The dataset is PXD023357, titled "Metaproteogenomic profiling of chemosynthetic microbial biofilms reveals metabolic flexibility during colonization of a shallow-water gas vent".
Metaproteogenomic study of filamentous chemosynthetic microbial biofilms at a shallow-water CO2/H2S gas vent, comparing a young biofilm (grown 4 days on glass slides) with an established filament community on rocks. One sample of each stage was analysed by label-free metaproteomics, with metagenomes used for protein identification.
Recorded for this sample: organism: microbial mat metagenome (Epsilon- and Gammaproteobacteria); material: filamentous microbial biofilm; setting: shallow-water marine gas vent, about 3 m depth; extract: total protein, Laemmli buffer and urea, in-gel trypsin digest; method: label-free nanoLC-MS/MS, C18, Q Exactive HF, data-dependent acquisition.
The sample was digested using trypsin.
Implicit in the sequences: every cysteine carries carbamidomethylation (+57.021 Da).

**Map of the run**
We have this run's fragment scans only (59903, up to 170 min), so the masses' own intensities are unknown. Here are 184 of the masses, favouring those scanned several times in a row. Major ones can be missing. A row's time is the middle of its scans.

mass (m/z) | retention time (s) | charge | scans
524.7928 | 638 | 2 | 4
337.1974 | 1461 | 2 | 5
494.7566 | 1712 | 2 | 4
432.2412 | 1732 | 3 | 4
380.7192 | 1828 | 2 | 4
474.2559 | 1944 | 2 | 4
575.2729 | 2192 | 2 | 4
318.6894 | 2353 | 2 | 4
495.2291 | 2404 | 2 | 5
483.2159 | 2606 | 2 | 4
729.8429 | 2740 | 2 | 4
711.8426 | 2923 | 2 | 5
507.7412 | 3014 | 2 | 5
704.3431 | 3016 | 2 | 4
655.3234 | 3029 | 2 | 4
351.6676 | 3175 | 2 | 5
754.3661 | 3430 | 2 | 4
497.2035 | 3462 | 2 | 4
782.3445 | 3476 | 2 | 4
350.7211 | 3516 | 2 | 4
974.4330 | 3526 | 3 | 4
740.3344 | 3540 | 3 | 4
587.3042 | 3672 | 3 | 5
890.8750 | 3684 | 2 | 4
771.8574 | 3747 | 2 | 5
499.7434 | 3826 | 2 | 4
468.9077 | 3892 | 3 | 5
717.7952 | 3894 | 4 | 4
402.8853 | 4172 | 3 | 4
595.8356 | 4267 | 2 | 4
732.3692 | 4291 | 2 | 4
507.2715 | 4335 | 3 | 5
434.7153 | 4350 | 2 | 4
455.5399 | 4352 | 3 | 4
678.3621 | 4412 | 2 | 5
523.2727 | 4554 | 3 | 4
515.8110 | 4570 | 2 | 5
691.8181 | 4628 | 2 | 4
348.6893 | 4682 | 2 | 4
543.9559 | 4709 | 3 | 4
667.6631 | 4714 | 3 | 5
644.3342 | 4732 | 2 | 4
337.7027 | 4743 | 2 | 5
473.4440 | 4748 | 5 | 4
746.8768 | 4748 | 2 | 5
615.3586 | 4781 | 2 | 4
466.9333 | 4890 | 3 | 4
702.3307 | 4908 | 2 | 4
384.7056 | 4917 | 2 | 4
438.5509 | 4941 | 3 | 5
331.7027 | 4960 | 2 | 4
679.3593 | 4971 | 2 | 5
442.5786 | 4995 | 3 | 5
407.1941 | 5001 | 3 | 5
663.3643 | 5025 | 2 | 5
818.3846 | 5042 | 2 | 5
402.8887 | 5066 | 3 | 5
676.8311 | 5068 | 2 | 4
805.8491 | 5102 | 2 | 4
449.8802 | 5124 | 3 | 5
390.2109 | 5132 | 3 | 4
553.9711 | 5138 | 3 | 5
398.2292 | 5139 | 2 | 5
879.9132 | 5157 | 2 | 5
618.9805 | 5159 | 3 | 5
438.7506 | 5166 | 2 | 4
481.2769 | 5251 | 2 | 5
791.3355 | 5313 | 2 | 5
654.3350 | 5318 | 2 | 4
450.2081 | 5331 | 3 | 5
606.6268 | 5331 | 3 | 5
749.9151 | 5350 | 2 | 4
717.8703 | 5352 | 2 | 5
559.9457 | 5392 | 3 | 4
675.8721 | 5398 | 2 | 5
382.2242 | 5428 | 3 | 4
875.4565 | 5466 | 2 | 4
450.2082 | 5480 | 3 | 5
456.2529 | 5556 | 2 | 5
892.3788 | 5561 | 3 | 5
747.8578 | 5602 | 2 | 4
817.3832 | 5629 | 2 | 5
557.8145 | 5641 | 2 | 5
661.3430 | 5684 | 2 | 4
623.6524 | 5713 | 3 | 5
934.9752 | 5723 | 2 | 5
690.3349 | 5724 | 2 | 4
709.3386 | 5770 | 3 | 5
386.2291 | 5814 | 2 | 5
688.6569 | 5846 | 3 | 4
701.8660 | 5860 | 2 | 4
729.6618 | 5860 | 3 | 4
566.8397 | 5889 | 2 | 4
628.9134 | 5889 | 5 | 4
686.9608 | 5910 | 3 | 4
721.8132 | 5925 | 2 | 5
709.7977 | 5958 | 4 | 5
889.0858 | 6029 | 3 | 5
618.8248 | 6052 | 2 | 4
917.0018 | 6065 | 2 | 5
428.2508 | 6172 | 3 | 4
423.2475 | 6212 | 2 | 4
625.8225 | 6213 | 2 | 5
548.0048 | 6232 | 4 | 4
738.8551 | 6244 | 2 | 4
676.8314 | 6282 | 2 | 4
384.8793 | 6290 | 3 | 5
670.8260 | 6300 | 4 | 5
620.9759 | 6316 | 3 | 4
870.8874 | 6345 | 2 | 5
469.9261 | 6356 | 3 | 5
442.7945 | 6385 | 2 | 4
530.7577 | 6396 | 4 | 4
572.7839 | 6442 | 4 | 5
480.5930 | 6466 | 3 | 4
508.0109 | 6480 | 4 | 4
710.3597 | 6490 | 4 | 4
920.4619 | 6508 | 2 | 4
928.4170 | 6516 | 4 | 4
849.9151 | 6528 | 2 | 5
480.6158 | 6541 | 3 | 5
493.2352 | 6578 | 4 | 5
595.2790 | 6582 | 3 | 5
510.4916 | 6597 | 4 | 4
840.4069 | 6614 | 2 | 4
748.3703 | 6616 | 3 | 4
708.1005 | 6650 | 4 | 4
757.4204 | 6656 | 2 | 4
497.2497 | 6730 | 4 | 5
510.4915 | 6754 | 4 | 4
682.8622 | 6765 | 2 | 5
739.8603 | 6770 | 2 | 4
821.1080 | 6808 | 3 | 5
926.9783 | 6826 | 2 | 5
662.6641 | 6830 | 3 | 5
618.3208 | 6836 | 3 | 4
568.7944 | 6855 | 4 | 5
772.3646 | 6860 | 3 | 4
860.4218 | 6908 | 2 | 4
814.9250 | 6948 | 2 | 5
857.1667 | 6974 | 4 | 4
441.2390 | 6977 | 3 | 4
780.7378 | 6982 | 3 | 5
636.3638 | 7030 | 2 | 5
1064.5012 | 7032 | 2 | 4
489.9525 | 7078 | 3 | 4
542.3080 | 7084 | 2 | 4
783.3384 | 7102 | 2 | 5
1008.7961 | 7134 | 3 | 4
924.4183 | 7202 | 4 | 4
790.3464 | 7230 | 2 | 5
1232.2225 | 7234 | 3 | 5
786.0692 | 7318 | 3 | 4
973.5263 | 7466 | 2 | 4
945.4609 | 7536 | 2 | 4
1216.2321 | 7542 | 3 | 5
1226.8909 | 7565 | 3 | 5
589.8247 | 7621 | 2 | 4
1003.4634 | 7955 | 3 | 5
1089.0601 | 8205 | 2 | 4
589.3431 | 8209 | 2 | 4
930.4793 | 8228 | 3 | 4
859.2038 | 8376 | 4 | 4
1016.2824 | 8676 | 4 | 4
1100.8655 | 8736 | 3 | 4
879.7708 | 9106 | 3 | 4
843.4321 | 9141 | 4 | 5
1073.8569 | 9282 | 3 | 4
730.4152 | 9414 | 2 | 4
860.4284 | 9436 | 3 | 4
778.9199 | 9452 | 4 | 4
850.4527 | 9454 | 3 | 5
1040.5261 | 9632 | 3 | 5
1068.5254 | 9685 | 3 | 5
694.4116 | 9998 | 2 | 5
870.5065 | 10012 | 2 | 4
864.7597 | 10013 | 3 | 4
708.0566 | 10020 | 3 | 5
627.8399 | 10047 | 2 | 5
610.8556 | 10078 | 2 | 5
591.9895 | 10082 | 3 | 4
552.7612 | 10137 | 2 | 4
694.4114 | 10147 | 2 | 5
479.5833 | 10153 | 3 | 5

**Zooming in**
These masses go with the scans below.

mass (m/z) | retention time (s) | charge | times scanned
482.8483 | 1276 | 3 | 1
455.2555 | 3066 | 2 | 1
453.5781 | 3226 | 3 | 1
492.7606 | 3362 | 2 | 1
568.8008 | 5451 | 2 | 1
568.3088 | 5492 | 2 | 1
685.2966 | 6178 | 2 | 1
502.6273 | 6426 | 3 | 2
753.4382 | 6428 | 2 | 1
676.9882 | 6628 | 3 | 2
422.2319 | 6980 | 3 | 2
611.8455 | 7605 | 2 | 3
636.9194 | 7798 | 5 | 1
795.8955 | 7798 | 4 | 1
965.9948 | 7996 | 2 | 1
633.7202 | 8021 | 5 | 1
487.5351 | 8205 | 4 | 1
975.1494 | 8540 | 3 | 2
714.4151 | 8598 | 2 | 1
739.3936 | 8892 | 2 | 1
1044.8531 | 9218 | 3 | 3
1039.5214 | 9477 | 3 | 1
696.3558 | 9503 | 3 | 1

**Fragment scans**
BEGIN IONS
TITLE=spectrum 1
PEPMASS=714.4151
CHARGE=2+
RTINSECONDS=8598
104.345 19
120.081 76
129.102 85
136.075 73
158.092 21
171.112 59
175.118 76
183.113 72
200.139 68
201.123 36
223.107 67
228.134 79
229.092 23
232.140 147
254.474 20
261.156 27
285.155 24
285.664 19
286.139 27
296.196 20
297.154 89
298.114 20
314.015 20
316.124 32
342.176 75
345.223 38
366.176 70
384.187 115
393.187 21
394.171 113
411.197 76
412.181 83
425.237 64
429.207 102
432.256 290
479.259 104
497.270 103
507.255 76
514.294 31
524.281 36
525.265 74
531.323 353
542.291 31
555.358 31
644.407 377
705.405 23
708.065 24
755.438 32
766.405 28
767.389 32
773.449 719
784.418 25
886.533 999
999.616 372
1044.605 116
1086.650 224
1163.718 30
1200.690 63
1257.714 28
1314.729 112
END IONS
Assigned peaks: 175.118: y1+, 232.140: y2+, 345.223: y3+, 432.256: y4+, 531.323: y5+, 644.407: y6+, 773.449: y7+, 886.533: y8+, 999.616: y9+, 1086.650: y10+, 1200.690: y11+, 1257.714: y12+, 1314.729: y13+, 171.112: b2+, 228.134: b3+, 342.176: b4+, 429.207: b5+, 542.291: b6+, 784.418: b8+, 158.092: y1-NH3+, 514.294: y5-NH3+, 755.438: y7-H2O+, 411.197: b5-H2O+, 412.181: b5-NH3+, 524.281: b6-H2O+, 525.265: b6-NH3+, 766.405: b8-H2O+, 767.389: b8-NH3+, 200.139: a3+, 705.405: p-H2O++, 183.113: int SL-H2O, 201.123: int SL, 229.092: int GGN, 316.124: int GGNS
Best hit: LGGNSLLEIVSLGR
Certainty: near certain

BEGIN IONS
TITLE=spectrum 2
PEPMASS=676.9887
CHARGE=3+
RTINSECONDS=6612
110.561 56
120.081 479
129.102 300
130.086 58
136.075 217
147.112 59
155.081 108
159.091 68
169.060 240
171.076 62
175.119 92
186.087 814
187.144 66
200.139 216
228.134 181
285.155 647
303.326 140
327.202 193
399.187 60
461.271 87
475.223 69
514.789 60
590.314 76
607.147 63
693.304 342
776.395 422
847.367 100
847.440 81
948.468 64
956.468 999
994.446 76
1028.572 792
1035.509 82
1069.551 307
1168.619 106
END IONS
Assigned peaks: 147.112: y1+, 461.271: y4+, 590.314: y5+, 776.395: y6+, 948.468: y8+, 1035.509: y9+, 693.304: b6+, 994.446: b9+, 129.102: y1-H2O+, 130.086: y1-NH3+, 120.081: imm. F, 159.091: imm. W
Best hit: KM(ox)M(ox)AQAPGFSTAWENSLK
Certainty: near certain

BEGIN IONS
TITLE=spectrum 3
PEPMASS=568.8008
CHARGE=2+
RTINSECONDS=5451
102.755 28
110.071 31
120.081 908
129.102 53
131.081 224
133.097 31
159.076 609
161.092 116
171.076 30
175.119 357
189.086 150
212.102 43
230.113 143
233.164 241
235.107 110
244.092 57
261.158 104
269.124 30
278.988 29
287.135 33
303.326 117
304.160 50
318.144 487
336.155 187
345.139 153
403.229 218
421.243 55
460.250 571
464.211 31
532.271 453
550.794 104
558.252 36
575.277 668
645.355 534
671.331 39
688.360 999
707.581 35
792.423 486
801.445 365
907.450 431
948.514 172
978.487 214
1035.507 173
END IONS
Assigned peaks: 175.119: y1+, 304.160: y2+, 403.229: y3+, 460.250: y4+, 575.277: y5+, 688.360: y6+, 801.445: y7+, 948.514: y8+, 189.086: b2+, 336.155: b3+, 287.135: y2-NH3+, 558.252: y5-NH3+, 671.331: y6-NH3+, 171.076: b2-H2O+, 318.144: b3-H2O+, 161.092: a2+, 233.164: int FI-CO, 235.107: int SF, 261.158: int FI, 120.081: imm. F
Best hit: TSFIIN(deam)GVER
Certainty: near certain

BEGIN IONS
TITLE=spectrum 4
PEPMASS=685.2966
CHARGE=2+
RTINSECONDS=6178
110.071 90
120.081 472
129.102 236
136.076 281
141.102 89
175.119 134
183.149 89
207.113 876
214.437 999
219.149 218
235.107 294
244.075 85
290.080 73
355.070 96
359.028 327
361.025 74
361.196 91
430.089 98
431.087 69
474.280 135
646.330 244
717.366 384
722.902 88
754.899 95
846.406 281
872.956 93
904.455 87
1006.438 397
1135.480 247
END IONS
Assigned peaks: 175.119: y1+, 361.196: y2+, 474.280: y3+, 646.330: y5+, 717.366: y6+, 846.406: y7+, 1006.438: y8+, 1135.480: y9+, 235.107: b2+, 207.113: a2+, 290.080: int EC, 120.081: imm. F
Best hit: SFECEAGDIWR
Certainty: near certain

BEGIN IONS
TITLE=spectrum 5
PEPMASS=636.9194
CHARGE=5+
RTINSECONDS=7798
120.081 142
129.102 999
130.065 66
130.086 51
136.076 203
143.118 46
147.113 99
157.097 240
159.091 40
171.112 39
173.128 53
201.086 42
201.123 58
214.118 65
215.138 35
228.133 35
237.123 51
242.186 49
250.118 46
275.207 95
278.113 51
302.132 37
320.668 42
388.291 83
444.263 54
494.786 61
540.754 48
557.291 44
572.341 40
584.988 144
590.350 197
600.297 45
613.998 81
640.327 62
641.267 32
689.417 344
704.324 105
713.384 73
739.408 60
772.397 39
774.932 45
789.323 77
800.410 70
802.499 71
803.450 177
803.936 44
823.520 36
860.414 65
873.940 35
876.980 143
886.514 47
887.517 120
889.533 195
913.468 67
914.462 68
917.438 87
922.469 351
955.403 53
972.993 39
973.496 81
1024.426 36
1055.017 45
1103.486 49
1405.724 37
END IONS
Assigned peaks: 147.113: y1+, 275.207: y2+, 388.291: y3+, 590.350: y5+, 689.417: y6+, 802.499: y7+, 889.533: y8+, 1405.724: y12+, 800.410: y14++, 873.940: y15++, 922.469: y16++, 972.993: y17++, 157.097: b2+, 228.133: b3+, 130.086: y1-NH3+, 572.341: y5-H2O+, 913.468: y16-H2O++, 129.102: a2+, 143.118: int VA-CO, 171.112: int VA, 173.128: int SI-CO, 201.086: int AE, 201.123: int SI, 242.186: int IK, 250.118: int NY-CO, 278.113: int NY, 302.132: int VSD, 120.081: imm. F, 136.076: imm. Y, 159.091: imm. W, 973.496: y17++ M+1
Best hit: GVAEEDIMINYTPFGHADW(ox)QSIVSDIKK with an M+1 precursor
Certainty: very likely
Alternatives: GVAEEDIMINYTPFGH(ox)ADWQSIVSDIKK with an M+1 precursor (long shot)
The fragments leave the site open.

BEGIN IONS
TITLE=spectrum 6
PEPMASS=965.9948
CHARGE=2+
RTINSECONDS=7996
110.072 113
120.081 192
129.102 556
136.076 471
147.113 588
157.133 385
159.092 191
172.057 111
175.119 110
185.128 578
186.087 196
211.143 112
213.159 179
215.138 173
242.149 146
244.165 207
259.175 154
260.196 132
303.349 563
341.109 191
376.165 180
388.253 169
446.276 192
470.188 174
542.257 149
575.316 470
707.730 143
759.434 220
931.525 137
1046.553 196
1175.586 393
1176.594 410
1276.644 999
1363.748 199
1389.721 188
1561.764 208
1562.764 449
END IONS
Assigned peaks: 147.113: y1+, 260.196: y2+, 446.276: y3+, 575.316: y4+, 759.434: y6+, 931.525: y8+, 1046.553: y9+, 1175.586: y10+, 1561.764: y14+, 185.128: b2+, 242.149: b3+, 129.102: y1-H2O+, 157.133: a2+, 159.092: imm. W, 1176.594: y10+ M+1
Best hit: ALGQADISEDTAAIEWIK
Certainty: near certain

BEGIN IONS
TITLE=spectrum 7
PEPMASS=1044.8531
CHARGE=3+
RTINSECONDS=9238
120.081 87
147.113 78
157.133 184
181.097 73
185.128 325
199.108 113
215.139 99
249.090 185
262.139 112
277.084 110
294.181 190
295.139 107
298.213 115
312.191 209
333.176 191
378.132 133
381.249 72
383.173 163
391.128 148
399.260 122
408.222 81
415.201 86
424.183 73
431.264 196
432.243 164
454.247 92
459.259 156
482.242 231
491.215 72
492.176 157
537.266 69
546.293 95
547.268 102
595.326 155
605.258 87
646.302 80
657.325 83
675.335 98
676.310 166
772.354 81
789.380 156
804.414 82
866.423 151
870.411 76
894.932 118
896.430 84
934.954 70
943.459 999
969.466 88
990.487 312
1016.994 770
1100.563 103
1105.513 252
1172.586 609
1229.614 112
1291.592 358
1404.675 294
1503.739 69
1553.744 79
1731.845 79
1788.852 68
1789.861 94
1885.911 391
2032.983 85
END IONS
Assigned peaks: no ion series assigned
Best hit: not identified

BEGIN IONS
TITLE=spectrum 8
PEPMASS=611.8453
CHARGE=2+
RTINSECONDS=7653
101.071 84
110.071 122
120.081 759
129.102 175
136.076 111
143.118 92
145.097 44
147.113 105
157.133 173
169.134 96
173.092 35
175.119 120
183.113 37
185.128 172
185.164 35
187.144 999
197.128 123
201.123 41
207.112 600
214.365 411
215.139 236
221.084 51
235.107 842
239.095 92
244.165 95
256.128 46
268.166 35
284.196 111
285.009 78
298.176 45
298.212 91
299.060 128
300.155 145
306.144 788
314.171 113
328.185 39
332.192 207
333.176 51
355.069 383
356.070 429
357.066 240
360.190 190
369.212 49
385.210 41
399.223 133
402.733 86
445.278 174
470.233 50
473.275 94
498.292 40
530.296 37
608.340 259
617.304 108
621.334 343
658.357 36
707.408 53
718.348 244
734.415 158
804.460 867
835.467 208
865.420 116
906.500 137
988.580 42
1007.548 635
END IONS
Assigned peaks: 175.119: y1+, 621.334: y5+, 734.415: y6+, 835.467: y7+, 906.500: y8+, 1007.548: y9+, 215.139: b2+, 197.128: b2-H2O+, 298.176: b3-H2O+, 369.212: b4-H2O+, 187.144: a2+, 284.196: int IGL, 120.081: imm. F
Best hit: TITATIGLFER with an M+1 precursor
Certainty: near certain

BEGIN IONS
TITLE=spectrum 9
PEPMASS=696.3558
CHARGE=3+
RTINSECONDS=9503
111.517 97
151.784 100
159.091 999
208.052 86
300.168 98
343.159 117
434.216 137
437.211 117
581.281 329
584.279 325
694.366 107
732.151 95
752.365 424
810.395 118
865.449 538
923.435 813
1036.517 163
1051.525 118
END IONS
Assigned peaks: 434.216: y3+, 581.281: y4+, 694.366: y5+, 923.435: y7+, 1036.517: y8+, 437.211: b4+, 584.279: b5+, 752.365: b7+, 865.449: b8+, 1051.525: b9+, 300.168: int LW, 343.159: int LND, 159.091: imm. W
Best hit: AHDLFPALWLNDLFMQR
Certainty: near certain

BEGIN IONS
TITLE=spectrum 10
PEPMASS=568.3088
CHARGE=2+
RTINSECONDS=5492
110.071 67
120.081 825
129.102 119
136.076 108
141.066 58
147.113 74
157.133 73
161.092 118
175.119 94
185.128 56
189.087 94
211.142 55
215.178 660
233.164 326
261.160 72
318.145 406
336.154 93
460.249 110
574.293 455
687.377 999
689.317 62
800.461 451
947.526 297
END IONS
Compared with scan 3, this peptide measures about 0.98 Da lighter. Recurring here: that scan's b2+, b3+, y1+ and y4+. Shifted by that mass: scan 3's y5+ to 574.293, y6+ to 687.377, y7+ to 800.461, y8+ to 947.526.
Assigned peaks: 175.119: y1+, 460.249: y4+, 574.293: y5+, 687.377: y6+, 800.461: y7+, 947.526: y8+, 189.087: b2+, 336.154: b3+, 318.145: b3-H2O+, 161.092: a2+, 233.164: int FI-CO, 261.160: int FI, 120.081: imm. F
Best hit: TSFIINGVER
Certainty: near certain

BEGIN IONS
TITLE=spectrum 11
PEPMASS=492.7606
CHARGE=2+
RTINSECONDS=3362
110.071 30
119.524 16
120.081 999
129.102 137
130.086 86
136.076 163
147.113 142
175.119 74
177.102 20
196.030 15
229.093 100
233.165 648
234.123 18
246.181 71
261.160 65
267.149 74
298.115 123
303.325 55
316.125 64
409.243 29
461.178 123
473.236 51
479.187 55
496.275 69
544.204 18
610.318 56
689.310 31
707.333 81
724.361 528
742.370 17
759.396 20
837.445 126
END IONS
Assigned peaks: 147.113: y1+, 246.181: y2+, 409.243: y3+, 496.275: y4+, 610.318: y5+, 724.361: y6+, 837.445: y7+, 261.160: b2+, 129.102: y1-H2O+, 130.086: y1-NH3+, 707.333: y6-NH3+, 233.165: a2+, 229.093: int NN, 298.115: int NNS-H2O, 316.125: int NNS, 479.187: int NNSY, 120.081: imm. F, 136.076: imm. Y
Best hit: FINNSYVK
Certainty: near certain

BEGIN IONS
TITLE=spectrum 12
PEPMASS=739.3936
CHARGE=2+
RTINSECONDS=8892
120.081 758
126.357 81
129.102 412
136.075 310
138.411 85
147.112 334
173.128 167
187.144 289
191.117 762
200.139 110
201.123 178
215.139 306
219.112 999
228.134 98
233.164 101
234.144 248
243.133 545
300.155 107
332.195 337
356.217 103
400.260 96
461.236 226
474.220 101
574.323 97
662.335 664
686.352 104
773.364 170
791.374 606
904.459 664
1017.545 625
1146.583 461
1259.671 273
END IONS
Assigned peaks: 147.112: y1+, 791.374: y7+, 904.459: y8+, 1017.545: y9+, 1146.583: y10+, 1259.671: y11+, 219.112: b2+, 332.195: b3+, 461.236: b4+, 574.323: b5+, 129.102: y1-H2O+, 773.364: y7-H2O+, 191.117: a2+, 187.144: int LT-CO, 215.139: int LT, 243.133: int IE, 300.155: int IGE, 356.217: int IEL, 120.081: imm. F
Best hit: AFIELLTN(deam)IGEEK
Certainty: very likely

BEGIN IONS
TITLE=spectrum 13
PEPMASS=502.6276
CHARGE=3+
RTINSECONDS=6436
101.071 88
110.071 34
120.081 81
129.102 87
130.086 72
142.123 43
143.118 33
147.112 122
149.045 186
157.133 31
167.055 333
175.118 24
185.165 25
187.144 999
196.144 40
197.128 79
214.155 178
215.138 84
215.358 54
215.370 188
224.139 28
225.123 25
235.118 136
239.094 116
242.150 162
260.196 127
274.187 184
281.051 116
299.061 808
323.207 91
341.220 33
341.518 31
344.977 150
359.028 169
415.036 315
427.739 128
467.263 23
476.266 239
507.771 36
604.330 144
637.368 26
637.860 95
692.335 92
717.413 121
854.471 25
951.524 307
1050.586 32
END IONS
Assigned peaks: 147.112: y1+, 260.196: y2+, 604.330: y5+, 717.413: y6+, 854.471: y7+, 427.739: y7++, 951.524: y8+, 476.266: y8++, 1050.586: y9+, 215.138: b2+, 129.102: y1-H2O+, 130.086: y1-NH3+, 467.263: y8-H2O++, 637.368: y11-H2O++, 637.860: y11-NH3++, 197.128: b2-H2O+, 187.144: a2+, 214.155: int IQ-CO, 235.118: int PH, 242.150: int IQ, 341.220: int QIV, 692.335: int PHITNE, 101.071: imm. Q, 110.071: imm. H
Best hit: TIQIVPHITNEIK
Certainty: near certain

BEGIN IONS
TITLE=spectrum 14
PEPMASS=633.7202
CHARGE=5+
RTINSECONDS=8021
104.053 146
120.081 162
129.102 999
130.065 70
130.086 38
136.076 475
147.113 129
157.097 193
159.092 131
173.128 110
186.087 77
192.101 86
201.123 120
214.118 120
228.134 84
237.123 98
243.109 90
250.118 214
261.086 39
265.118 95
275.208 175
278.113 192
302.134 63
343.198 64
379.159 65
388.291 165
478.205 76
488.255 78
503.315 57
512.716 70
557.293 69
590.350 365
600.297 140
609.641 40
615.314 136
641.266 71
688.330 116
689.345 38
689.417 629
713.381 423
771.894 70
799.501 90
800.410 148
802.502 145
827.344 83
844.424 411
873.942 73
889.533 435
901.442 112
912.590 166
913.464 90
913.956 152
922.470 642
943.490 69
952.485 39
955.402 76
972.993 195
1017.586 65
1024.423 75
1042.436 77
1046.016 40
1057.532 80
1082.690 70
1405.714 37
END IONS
Assigned peaks: 147.113: y1+, 275.208: y2+, 388.291: y3+, 503.315: y4+, 590.350: y5+, 689.417: y6+, 802.502: y7+, 889.533: y8+, 1017.586: y9+, 157.097: b2+, 228.134: b3+, 130.086: y1-NH3+, 129.102: a2+, 173.128: int SI-CO, 201.123: int SI, 237.123: int YT-CO, 250.118: int NY-CO, 265.118: int YT, 278.113: int NY, 302.134: int VSD, 379.159: int NYT, 104.053: imm. M, 120.081: imm. F, 136.076: imm. Y, 159.092: imm. W
Best hit: GVAEEDIMINYTPFGHADWQSIVSDIKK with an M+1 precursor
Certainty: very likely
Alternatives: GVAEEDIMIN(deam)YTPFGHADWQSIVSDIKK (long shot)
A deamidated peptide is hard to tell from a heavier isotope of the unmodified one.

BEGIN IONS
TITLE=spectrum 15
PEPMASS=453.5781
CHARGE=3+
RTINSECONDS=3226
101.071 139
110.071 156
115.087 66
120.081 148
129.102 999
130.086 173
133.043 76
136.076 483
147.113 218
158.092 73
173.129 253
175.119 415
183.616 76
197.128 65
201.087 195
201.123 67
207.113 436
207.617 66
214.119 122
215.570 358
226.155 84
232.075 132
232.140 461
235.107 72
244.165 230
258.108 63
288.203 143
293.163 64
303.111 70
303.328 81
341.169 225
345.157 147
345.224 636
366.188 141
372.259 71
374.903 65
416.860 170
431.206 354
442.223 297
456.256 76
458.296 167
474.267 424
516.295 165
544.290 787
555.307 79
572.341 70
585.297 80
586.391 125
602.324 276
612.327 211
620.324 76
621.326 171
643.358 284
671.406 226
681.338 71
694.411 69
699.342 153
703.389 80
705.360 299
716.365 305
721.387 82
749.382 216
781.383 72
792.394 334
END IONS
Assigned peaks: 175.119: y1+, 232.140: y2+, 345.224: y3+, 474.267: y4+, 602.324: y5+, 716.365: y6+, 431.206: b4+, 544.290: b5+, 643.358: b6+, 158.092: y1-NH3+, 456.256: y4-H2O+, 585.297: y5-NH3+, 699.342: y6-NH3+, 516.295: a5+, 303.111: int ACA, 345.157: int CAL, 101.071: imm. Q, 133.043: imm. C(cam)
Best hit: KACALVNQELGR
Certainty: near certain

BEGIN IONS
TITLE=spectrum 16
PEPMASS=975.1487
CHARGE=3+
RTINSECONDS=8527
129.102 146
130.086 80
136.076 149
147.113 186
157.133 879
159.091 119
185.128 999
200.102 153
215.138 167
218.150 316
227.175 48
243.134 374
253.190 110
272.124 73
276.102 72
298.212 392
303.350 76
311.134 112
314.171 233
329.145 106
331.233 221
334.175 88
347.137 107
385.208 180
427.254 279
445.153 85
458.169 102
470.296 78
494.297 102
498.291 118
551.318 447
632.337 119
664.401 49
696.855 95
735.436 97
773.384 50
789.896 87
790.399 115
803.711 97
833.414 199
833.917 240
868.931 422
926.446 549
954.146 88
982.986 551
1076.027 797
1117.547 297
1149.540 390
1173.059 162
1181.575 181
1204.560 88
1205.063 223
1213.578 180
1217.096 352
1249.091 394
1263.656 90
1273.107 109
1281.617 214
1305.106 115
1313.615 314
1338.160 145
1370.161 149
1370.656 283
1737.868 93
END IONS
Assigned peaks: 147.113: y1+, 218.150: y2+, 331.233: y3+, 494.297: y4+, 551.318: y5+, 664.401: y6+, 735.436: y7+, 1263.656: y11+, 632.337: y11++, 696.855: y12++, 789.896: y13++, 833.414: y14++, 868.931: y15++, 926.446: y16++, 982.986: y17++, 1076.027: y18++, 1149.540: y19++, 1213.578: y20++, 1249.091: y21++, 1313.615: y22++, 1370.161: y23++, 185.128: b2+, 298.212: b3+, 427.254: b4+, 498.291: b5+, 773.384: b7+, 129.102: y1-H2O+, 130.086: y1-NH3+, 1117.547: y19-CH4SO++, 1181.575: y20-CH4SO++, 1204.560: y20-H2O++, 1205.063: y20-NH3++, 1217.096: y21-CH4SO++, 1281.617: y22-CH4SO++, 1305.106: y22-NH3++, 1338.160: y23-CH4SO++, 157.133: a2+, 470.296: a5+, 200.102: int AQ, 215.138: int IE-CO, 227.175: int II, 243.134: int IE, 276.102: int QM(ox), 311.134: int EAQ-H2O, 314.171: int IEA, 329.145: int EAQ, 334.175: int IGY, 347.137: int AQM(ox), 136.076: imm. Y, 159.091: imm. W, 790.399: y13++ M+1, 833.917: y14++ M+1, 1370.656: y23++ M+1
Best hit: AIIEAQM(ox)WLDASWENREEAIGYLAK
Certainty: near certain

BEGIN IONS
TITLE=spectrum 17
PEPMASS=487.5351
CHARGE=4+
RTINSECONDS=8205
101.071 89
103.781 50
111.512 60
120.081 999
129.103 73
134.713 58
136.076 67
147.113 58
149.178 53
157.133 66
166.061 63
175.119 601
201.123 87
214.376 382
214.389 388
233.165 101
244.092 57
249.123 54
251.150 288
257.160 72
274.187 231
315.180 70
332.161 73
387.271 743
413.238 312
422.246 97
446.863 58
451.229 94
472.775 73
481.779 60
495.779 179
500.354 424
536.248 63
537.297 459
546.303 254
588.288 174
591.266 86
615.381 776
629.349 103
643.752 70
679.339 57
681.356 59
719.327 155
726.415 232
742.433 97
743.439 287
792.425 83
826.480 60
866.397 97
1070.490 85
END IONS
Assigned peaks: 175.119: y1+, 274.187: y2+, 387.271: y3+, 500.354: y4+, 615.381: y5+, 743.439: y6+, 251.150: b2+, 629.349: b6+, 315.180: b6++, 742.433: b7+, 422.246: b8++, 495.779: b9++, 546.303: b10++, 257.160: y2-NH3+, 726.415: y6-NH3+, 413.238: b8-H2O++, 537.297: b10-H2O++, 244.092: int QD, 249.123: int TF, 101.071: imm. Q, 120.081: imm. F
Best hit: LHIGHALTFTLQDIIVR
Certainty: near certain

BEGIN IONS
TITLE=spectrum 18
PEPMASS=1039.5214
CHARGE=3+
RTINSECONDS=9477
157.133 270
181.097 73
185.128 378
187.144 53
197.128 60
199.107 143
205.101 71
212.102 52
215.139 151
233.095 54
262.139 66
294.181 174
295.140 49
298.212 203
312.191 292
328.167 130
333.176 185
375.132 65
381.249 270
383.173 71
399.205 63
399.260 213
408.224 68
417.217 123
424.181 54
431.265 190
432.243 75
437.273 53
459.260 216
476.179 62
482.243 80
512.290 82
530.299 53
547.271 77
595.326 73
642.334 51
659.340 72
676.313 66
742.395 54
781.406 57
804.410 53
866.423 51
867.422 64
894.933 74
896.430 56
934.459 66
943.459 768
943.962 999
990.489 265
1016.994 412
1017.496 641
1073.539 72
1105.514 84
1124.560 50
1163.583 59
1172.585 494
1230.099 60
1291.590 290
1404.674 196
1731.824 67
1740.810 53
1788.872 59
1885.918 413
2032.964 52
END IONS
Assigned peaks: no ion series assigned
Best hit: unidentified

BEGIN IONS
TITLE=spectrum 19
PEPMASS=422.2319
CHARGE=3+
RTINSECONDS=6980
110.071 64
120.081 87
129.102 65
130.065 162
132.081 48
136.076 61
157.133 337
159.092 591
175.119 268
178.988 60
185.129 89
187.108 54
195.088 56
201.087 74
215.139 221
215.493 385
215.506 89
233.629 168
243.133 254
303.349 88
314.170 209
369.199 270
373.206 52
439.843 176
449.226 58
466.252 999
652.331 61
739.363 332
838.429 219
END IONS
Assigned peaks: 175.119: y1+, 369.199: y3+, 466.252: y4+, 233.629: y4++, 652.331: y5+, 739.363: y6+, 838.429: y7+, 243.133: b2+, 314.170: b3+, 449.226: y4-NH3+, 215.139: a2+, 157.133: int AI-CO, 185.129: int AI, 187.108: int VS, 195.088: int GH, 201.087: int EA, 110.071: imm. H, 159.092: imm. W
Best hit: LEAIVSWPGHR
Certainty: near certain

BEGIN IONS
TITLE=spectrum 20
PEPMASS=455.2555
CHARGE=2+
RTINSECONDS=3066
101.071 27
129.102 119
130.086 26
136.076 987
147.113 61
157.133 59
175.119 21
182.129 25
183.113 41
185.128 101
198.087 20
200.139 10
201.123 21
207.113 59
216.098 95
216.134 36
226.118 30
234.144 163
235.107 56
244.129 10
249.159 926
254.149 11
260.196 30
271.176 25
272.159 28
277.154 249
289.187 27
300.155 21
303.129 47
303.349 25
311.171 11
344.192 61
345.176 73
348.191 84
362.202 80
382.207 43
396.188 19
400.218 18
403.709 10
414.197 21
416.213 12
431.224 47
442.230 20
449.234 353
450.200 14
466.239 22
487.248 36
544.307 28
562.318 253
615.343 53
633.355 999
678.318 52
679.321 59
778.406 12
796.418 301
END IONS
Assigned peaks: 147.113: y1+, 234.144: y2+, 362.202: y3+, 449.234: y4+, 562.318: y5+, 633.355: y6+, 796.418: y7+, 277.154: b2+, 348.191: b3+, 129.102: y1-H2O+, 130.086: y1-NH3+, 216.134: y2-H2O+, 344.192: y3-H2O+, 345.176: y3-NH3+, 431.224: y4-H2O+, 544.307: y5-H2O+, 615.343: y6-H2O+, 778.406: y7-H2O+, 249.159: a2+, 157.133: int AL-CO, 183.113: int LS-H2O, 185.128: int AL, 198.087: int SQ-H2O, 201.123: int LS, 207.113: int YA-CO, 216.098: int SQ, 235.107: int YA, 254.149: int ALS-H2O, 272.159: int ALS, 303.129: int SQS, 400.218: int ALSQ, 416.213: int LSQS, 101.071: imm. Q, 136.076: imm. Y
Best hit: LYALSQSK
Certainty: near certain

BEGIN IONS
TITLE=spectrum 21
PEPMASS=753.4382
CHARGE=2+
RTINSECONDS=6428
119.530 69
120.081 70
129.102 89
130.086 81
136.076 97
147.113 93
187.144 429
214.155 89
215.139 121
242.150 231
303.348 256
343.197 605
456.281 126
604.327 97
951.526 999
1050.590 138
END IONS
The same neutral mass as scan 13, in a different charge state and at about the same time. The peaks in common include scan 13's b2+, y1+, y5+, y8+ and y9+.
Assigned peaks: 147.113: y1+, 604.327: y5+, 951.526: y8+, 1050.590: y9+, 215.139: b2+, 343.197: b3+, 456.281: b4+, 129.102: y1-H2O+, 130.086: y1-NH3+, 187.144: a2+, 214.155: int IQ-CO, 242.150: int IQ
Best hit: TIQIVPHITNEIK
Certainty: near certain

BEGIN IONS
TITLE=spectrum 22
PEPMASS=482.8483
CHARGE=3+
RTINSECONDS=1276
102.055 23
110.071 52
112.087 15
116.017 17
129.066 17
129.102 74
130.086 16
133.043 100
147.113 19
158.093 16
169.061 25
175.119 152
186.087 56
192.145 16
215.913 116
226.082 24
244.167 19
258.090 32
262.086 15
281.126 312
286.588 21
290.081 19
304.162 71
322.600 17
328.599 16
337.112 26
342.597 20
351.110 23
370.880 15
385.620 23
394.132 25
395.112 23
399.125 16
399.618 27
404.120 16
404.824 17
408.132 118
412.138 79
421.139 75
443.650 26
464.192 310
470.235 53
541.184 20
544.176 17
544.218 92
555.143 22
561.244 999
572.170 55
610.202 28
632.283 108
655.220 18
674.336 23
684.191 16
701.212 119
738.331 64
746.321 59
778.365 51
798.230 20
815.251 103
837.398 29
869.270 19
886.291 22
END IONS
Assigned peaks: 175.119: y1+, 304.162: y2+, 464.192: y3+, 561.244: y4+, 281.126: y4++, 632.283: y5+, 746.321: y6+, 412.138: b3+, 572.170: b4+, 286.588: b4++, 701.212: b5+, 351.110: b5++, 815.251: b6+, 408.132: b6++, 886.291: b7+, 443.650: b7++, 158.093: y1-NH3+, 544.218: y4-NH3+, 394.132: b3-H2O+, 395.112: b3-NH3+, 555.143: b4-NH3+, 684.191: b5-NH3+, 342.597: b5-NH3++, 798.230: b6-NH3+, 399.125: b6-H2O++, 399.618: b6-NH3++, 869.270: b7-NH3+, 133.043: a1+, 544.176: a4+, 186.087: int NA, 258.090: int PC, 262.086: int CE-CO, 290.081: int CE, 404.120: int CEN, 541.184: int NHCE, 102.055: imm. E, 110.071: imm. H, 112.087: imm. R-NH3
Best hit: CNHCENAPCER
Certainty: near certain

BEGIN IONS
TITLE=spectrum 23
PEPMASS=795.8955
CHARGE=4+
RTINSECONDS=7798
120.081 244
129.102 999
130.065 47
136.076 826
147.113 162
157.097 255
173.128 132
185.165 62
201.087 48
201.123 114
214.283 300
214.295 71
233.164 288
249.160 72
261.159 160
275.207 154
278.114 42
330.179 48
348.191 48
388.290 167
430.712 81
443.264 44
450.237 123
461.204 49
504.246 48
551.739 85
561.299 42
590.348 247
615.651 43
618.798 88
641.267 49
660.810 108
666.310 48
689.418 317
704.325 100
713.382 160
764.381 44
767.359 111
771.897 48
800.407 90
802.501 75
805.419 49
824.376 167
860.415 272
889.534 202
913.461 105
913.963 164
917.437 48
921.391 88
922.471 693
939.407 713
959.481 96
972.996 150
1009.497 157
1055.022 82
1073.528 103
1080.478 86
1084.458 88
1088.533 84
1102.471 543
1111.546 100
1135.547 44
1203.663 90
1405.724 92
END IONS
Assigned peaks: 147.113: y1+, 275.207: y2+, 388.290: y3+, 590.348: y5+, 689.418: y6+, 802.501: y7+, 889.534: y8+, 1405.724: y12+, 771.897: y13++, 800.407: y14++, 922.471: y16++, 972.996: y17++, 1111.546: y19++, 157.097: b2+, 913.461: y16-H2O++, 913.963: y16-NH3++, 129.102: a2+, 173.128: int SI-CO, 201.087: int AE, 201.123: int SI, 278.114: int NY, 120.081: imm. F, 136.076: imm. Y
Best hit: GVAEEDIMINYTPFGHADW(ox)QSIVSDIKK with an M+1 precursor
Certainty: likely
Alternatives: GVAEEDIMINYTPFGH(ox)ADWQSIVSDIKK with an M+1 precursor (long shot)
The fragments leave the site open.

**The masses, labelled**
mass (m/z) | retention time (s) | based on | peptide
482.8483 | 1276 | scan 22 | CNHCENAPCER
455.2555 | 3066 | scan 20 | LYALSQSK
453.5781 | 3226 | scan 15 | KACALVNQELGR
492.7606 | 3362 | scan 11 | FINNSYVK
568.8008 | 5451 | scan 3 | TSFIIN(deam)GVER
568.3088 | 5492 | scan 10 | TSFIINGVER
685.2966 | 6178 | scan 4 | SFECEAGDIWR
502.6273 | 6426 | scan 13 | TIQIVPHITNEIK
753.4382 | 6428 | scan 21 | TIQIVPHITNEIK
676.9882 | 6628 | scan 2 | KM(ox)M(ox)AQAPGFSTAWENSLK
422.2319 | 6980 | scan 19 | LEAIVSWPGHR
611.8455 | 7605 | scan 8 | TITATIGLFER with an M+1 precursor
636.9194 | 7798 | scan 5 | GVAEEDIMINYTPFGHADW(ox)QSIVSDIKK with an M+1 precursor (site uncertain)
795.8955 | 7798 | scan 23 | GVAEEDIMINYTPFGHADW(ox)QSIVSDIKK with an M+1 precursor (site uncertain)
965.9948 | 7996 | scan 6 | ALGQADISEDTAAIEWIK
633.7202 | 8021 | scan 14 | GVAEEDIMINYTPFGHADWQSIVSDIKK with an M+1 precursor
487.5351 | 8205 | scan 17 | LHIGHALTFTLQDIIVR
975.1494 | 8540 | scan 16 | AIIEAQM(ox)WLDASWENREEAIGYLAK
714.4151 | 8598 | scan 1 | LGGNSLLEIVSLGR
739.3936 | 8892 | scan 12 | AFIELLTN(deam)IGEEK
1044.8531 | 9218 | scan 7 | unassigned
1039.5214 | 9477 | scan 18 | unassigned
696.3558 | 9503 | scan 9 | AHDLFPALWLNDLFMQR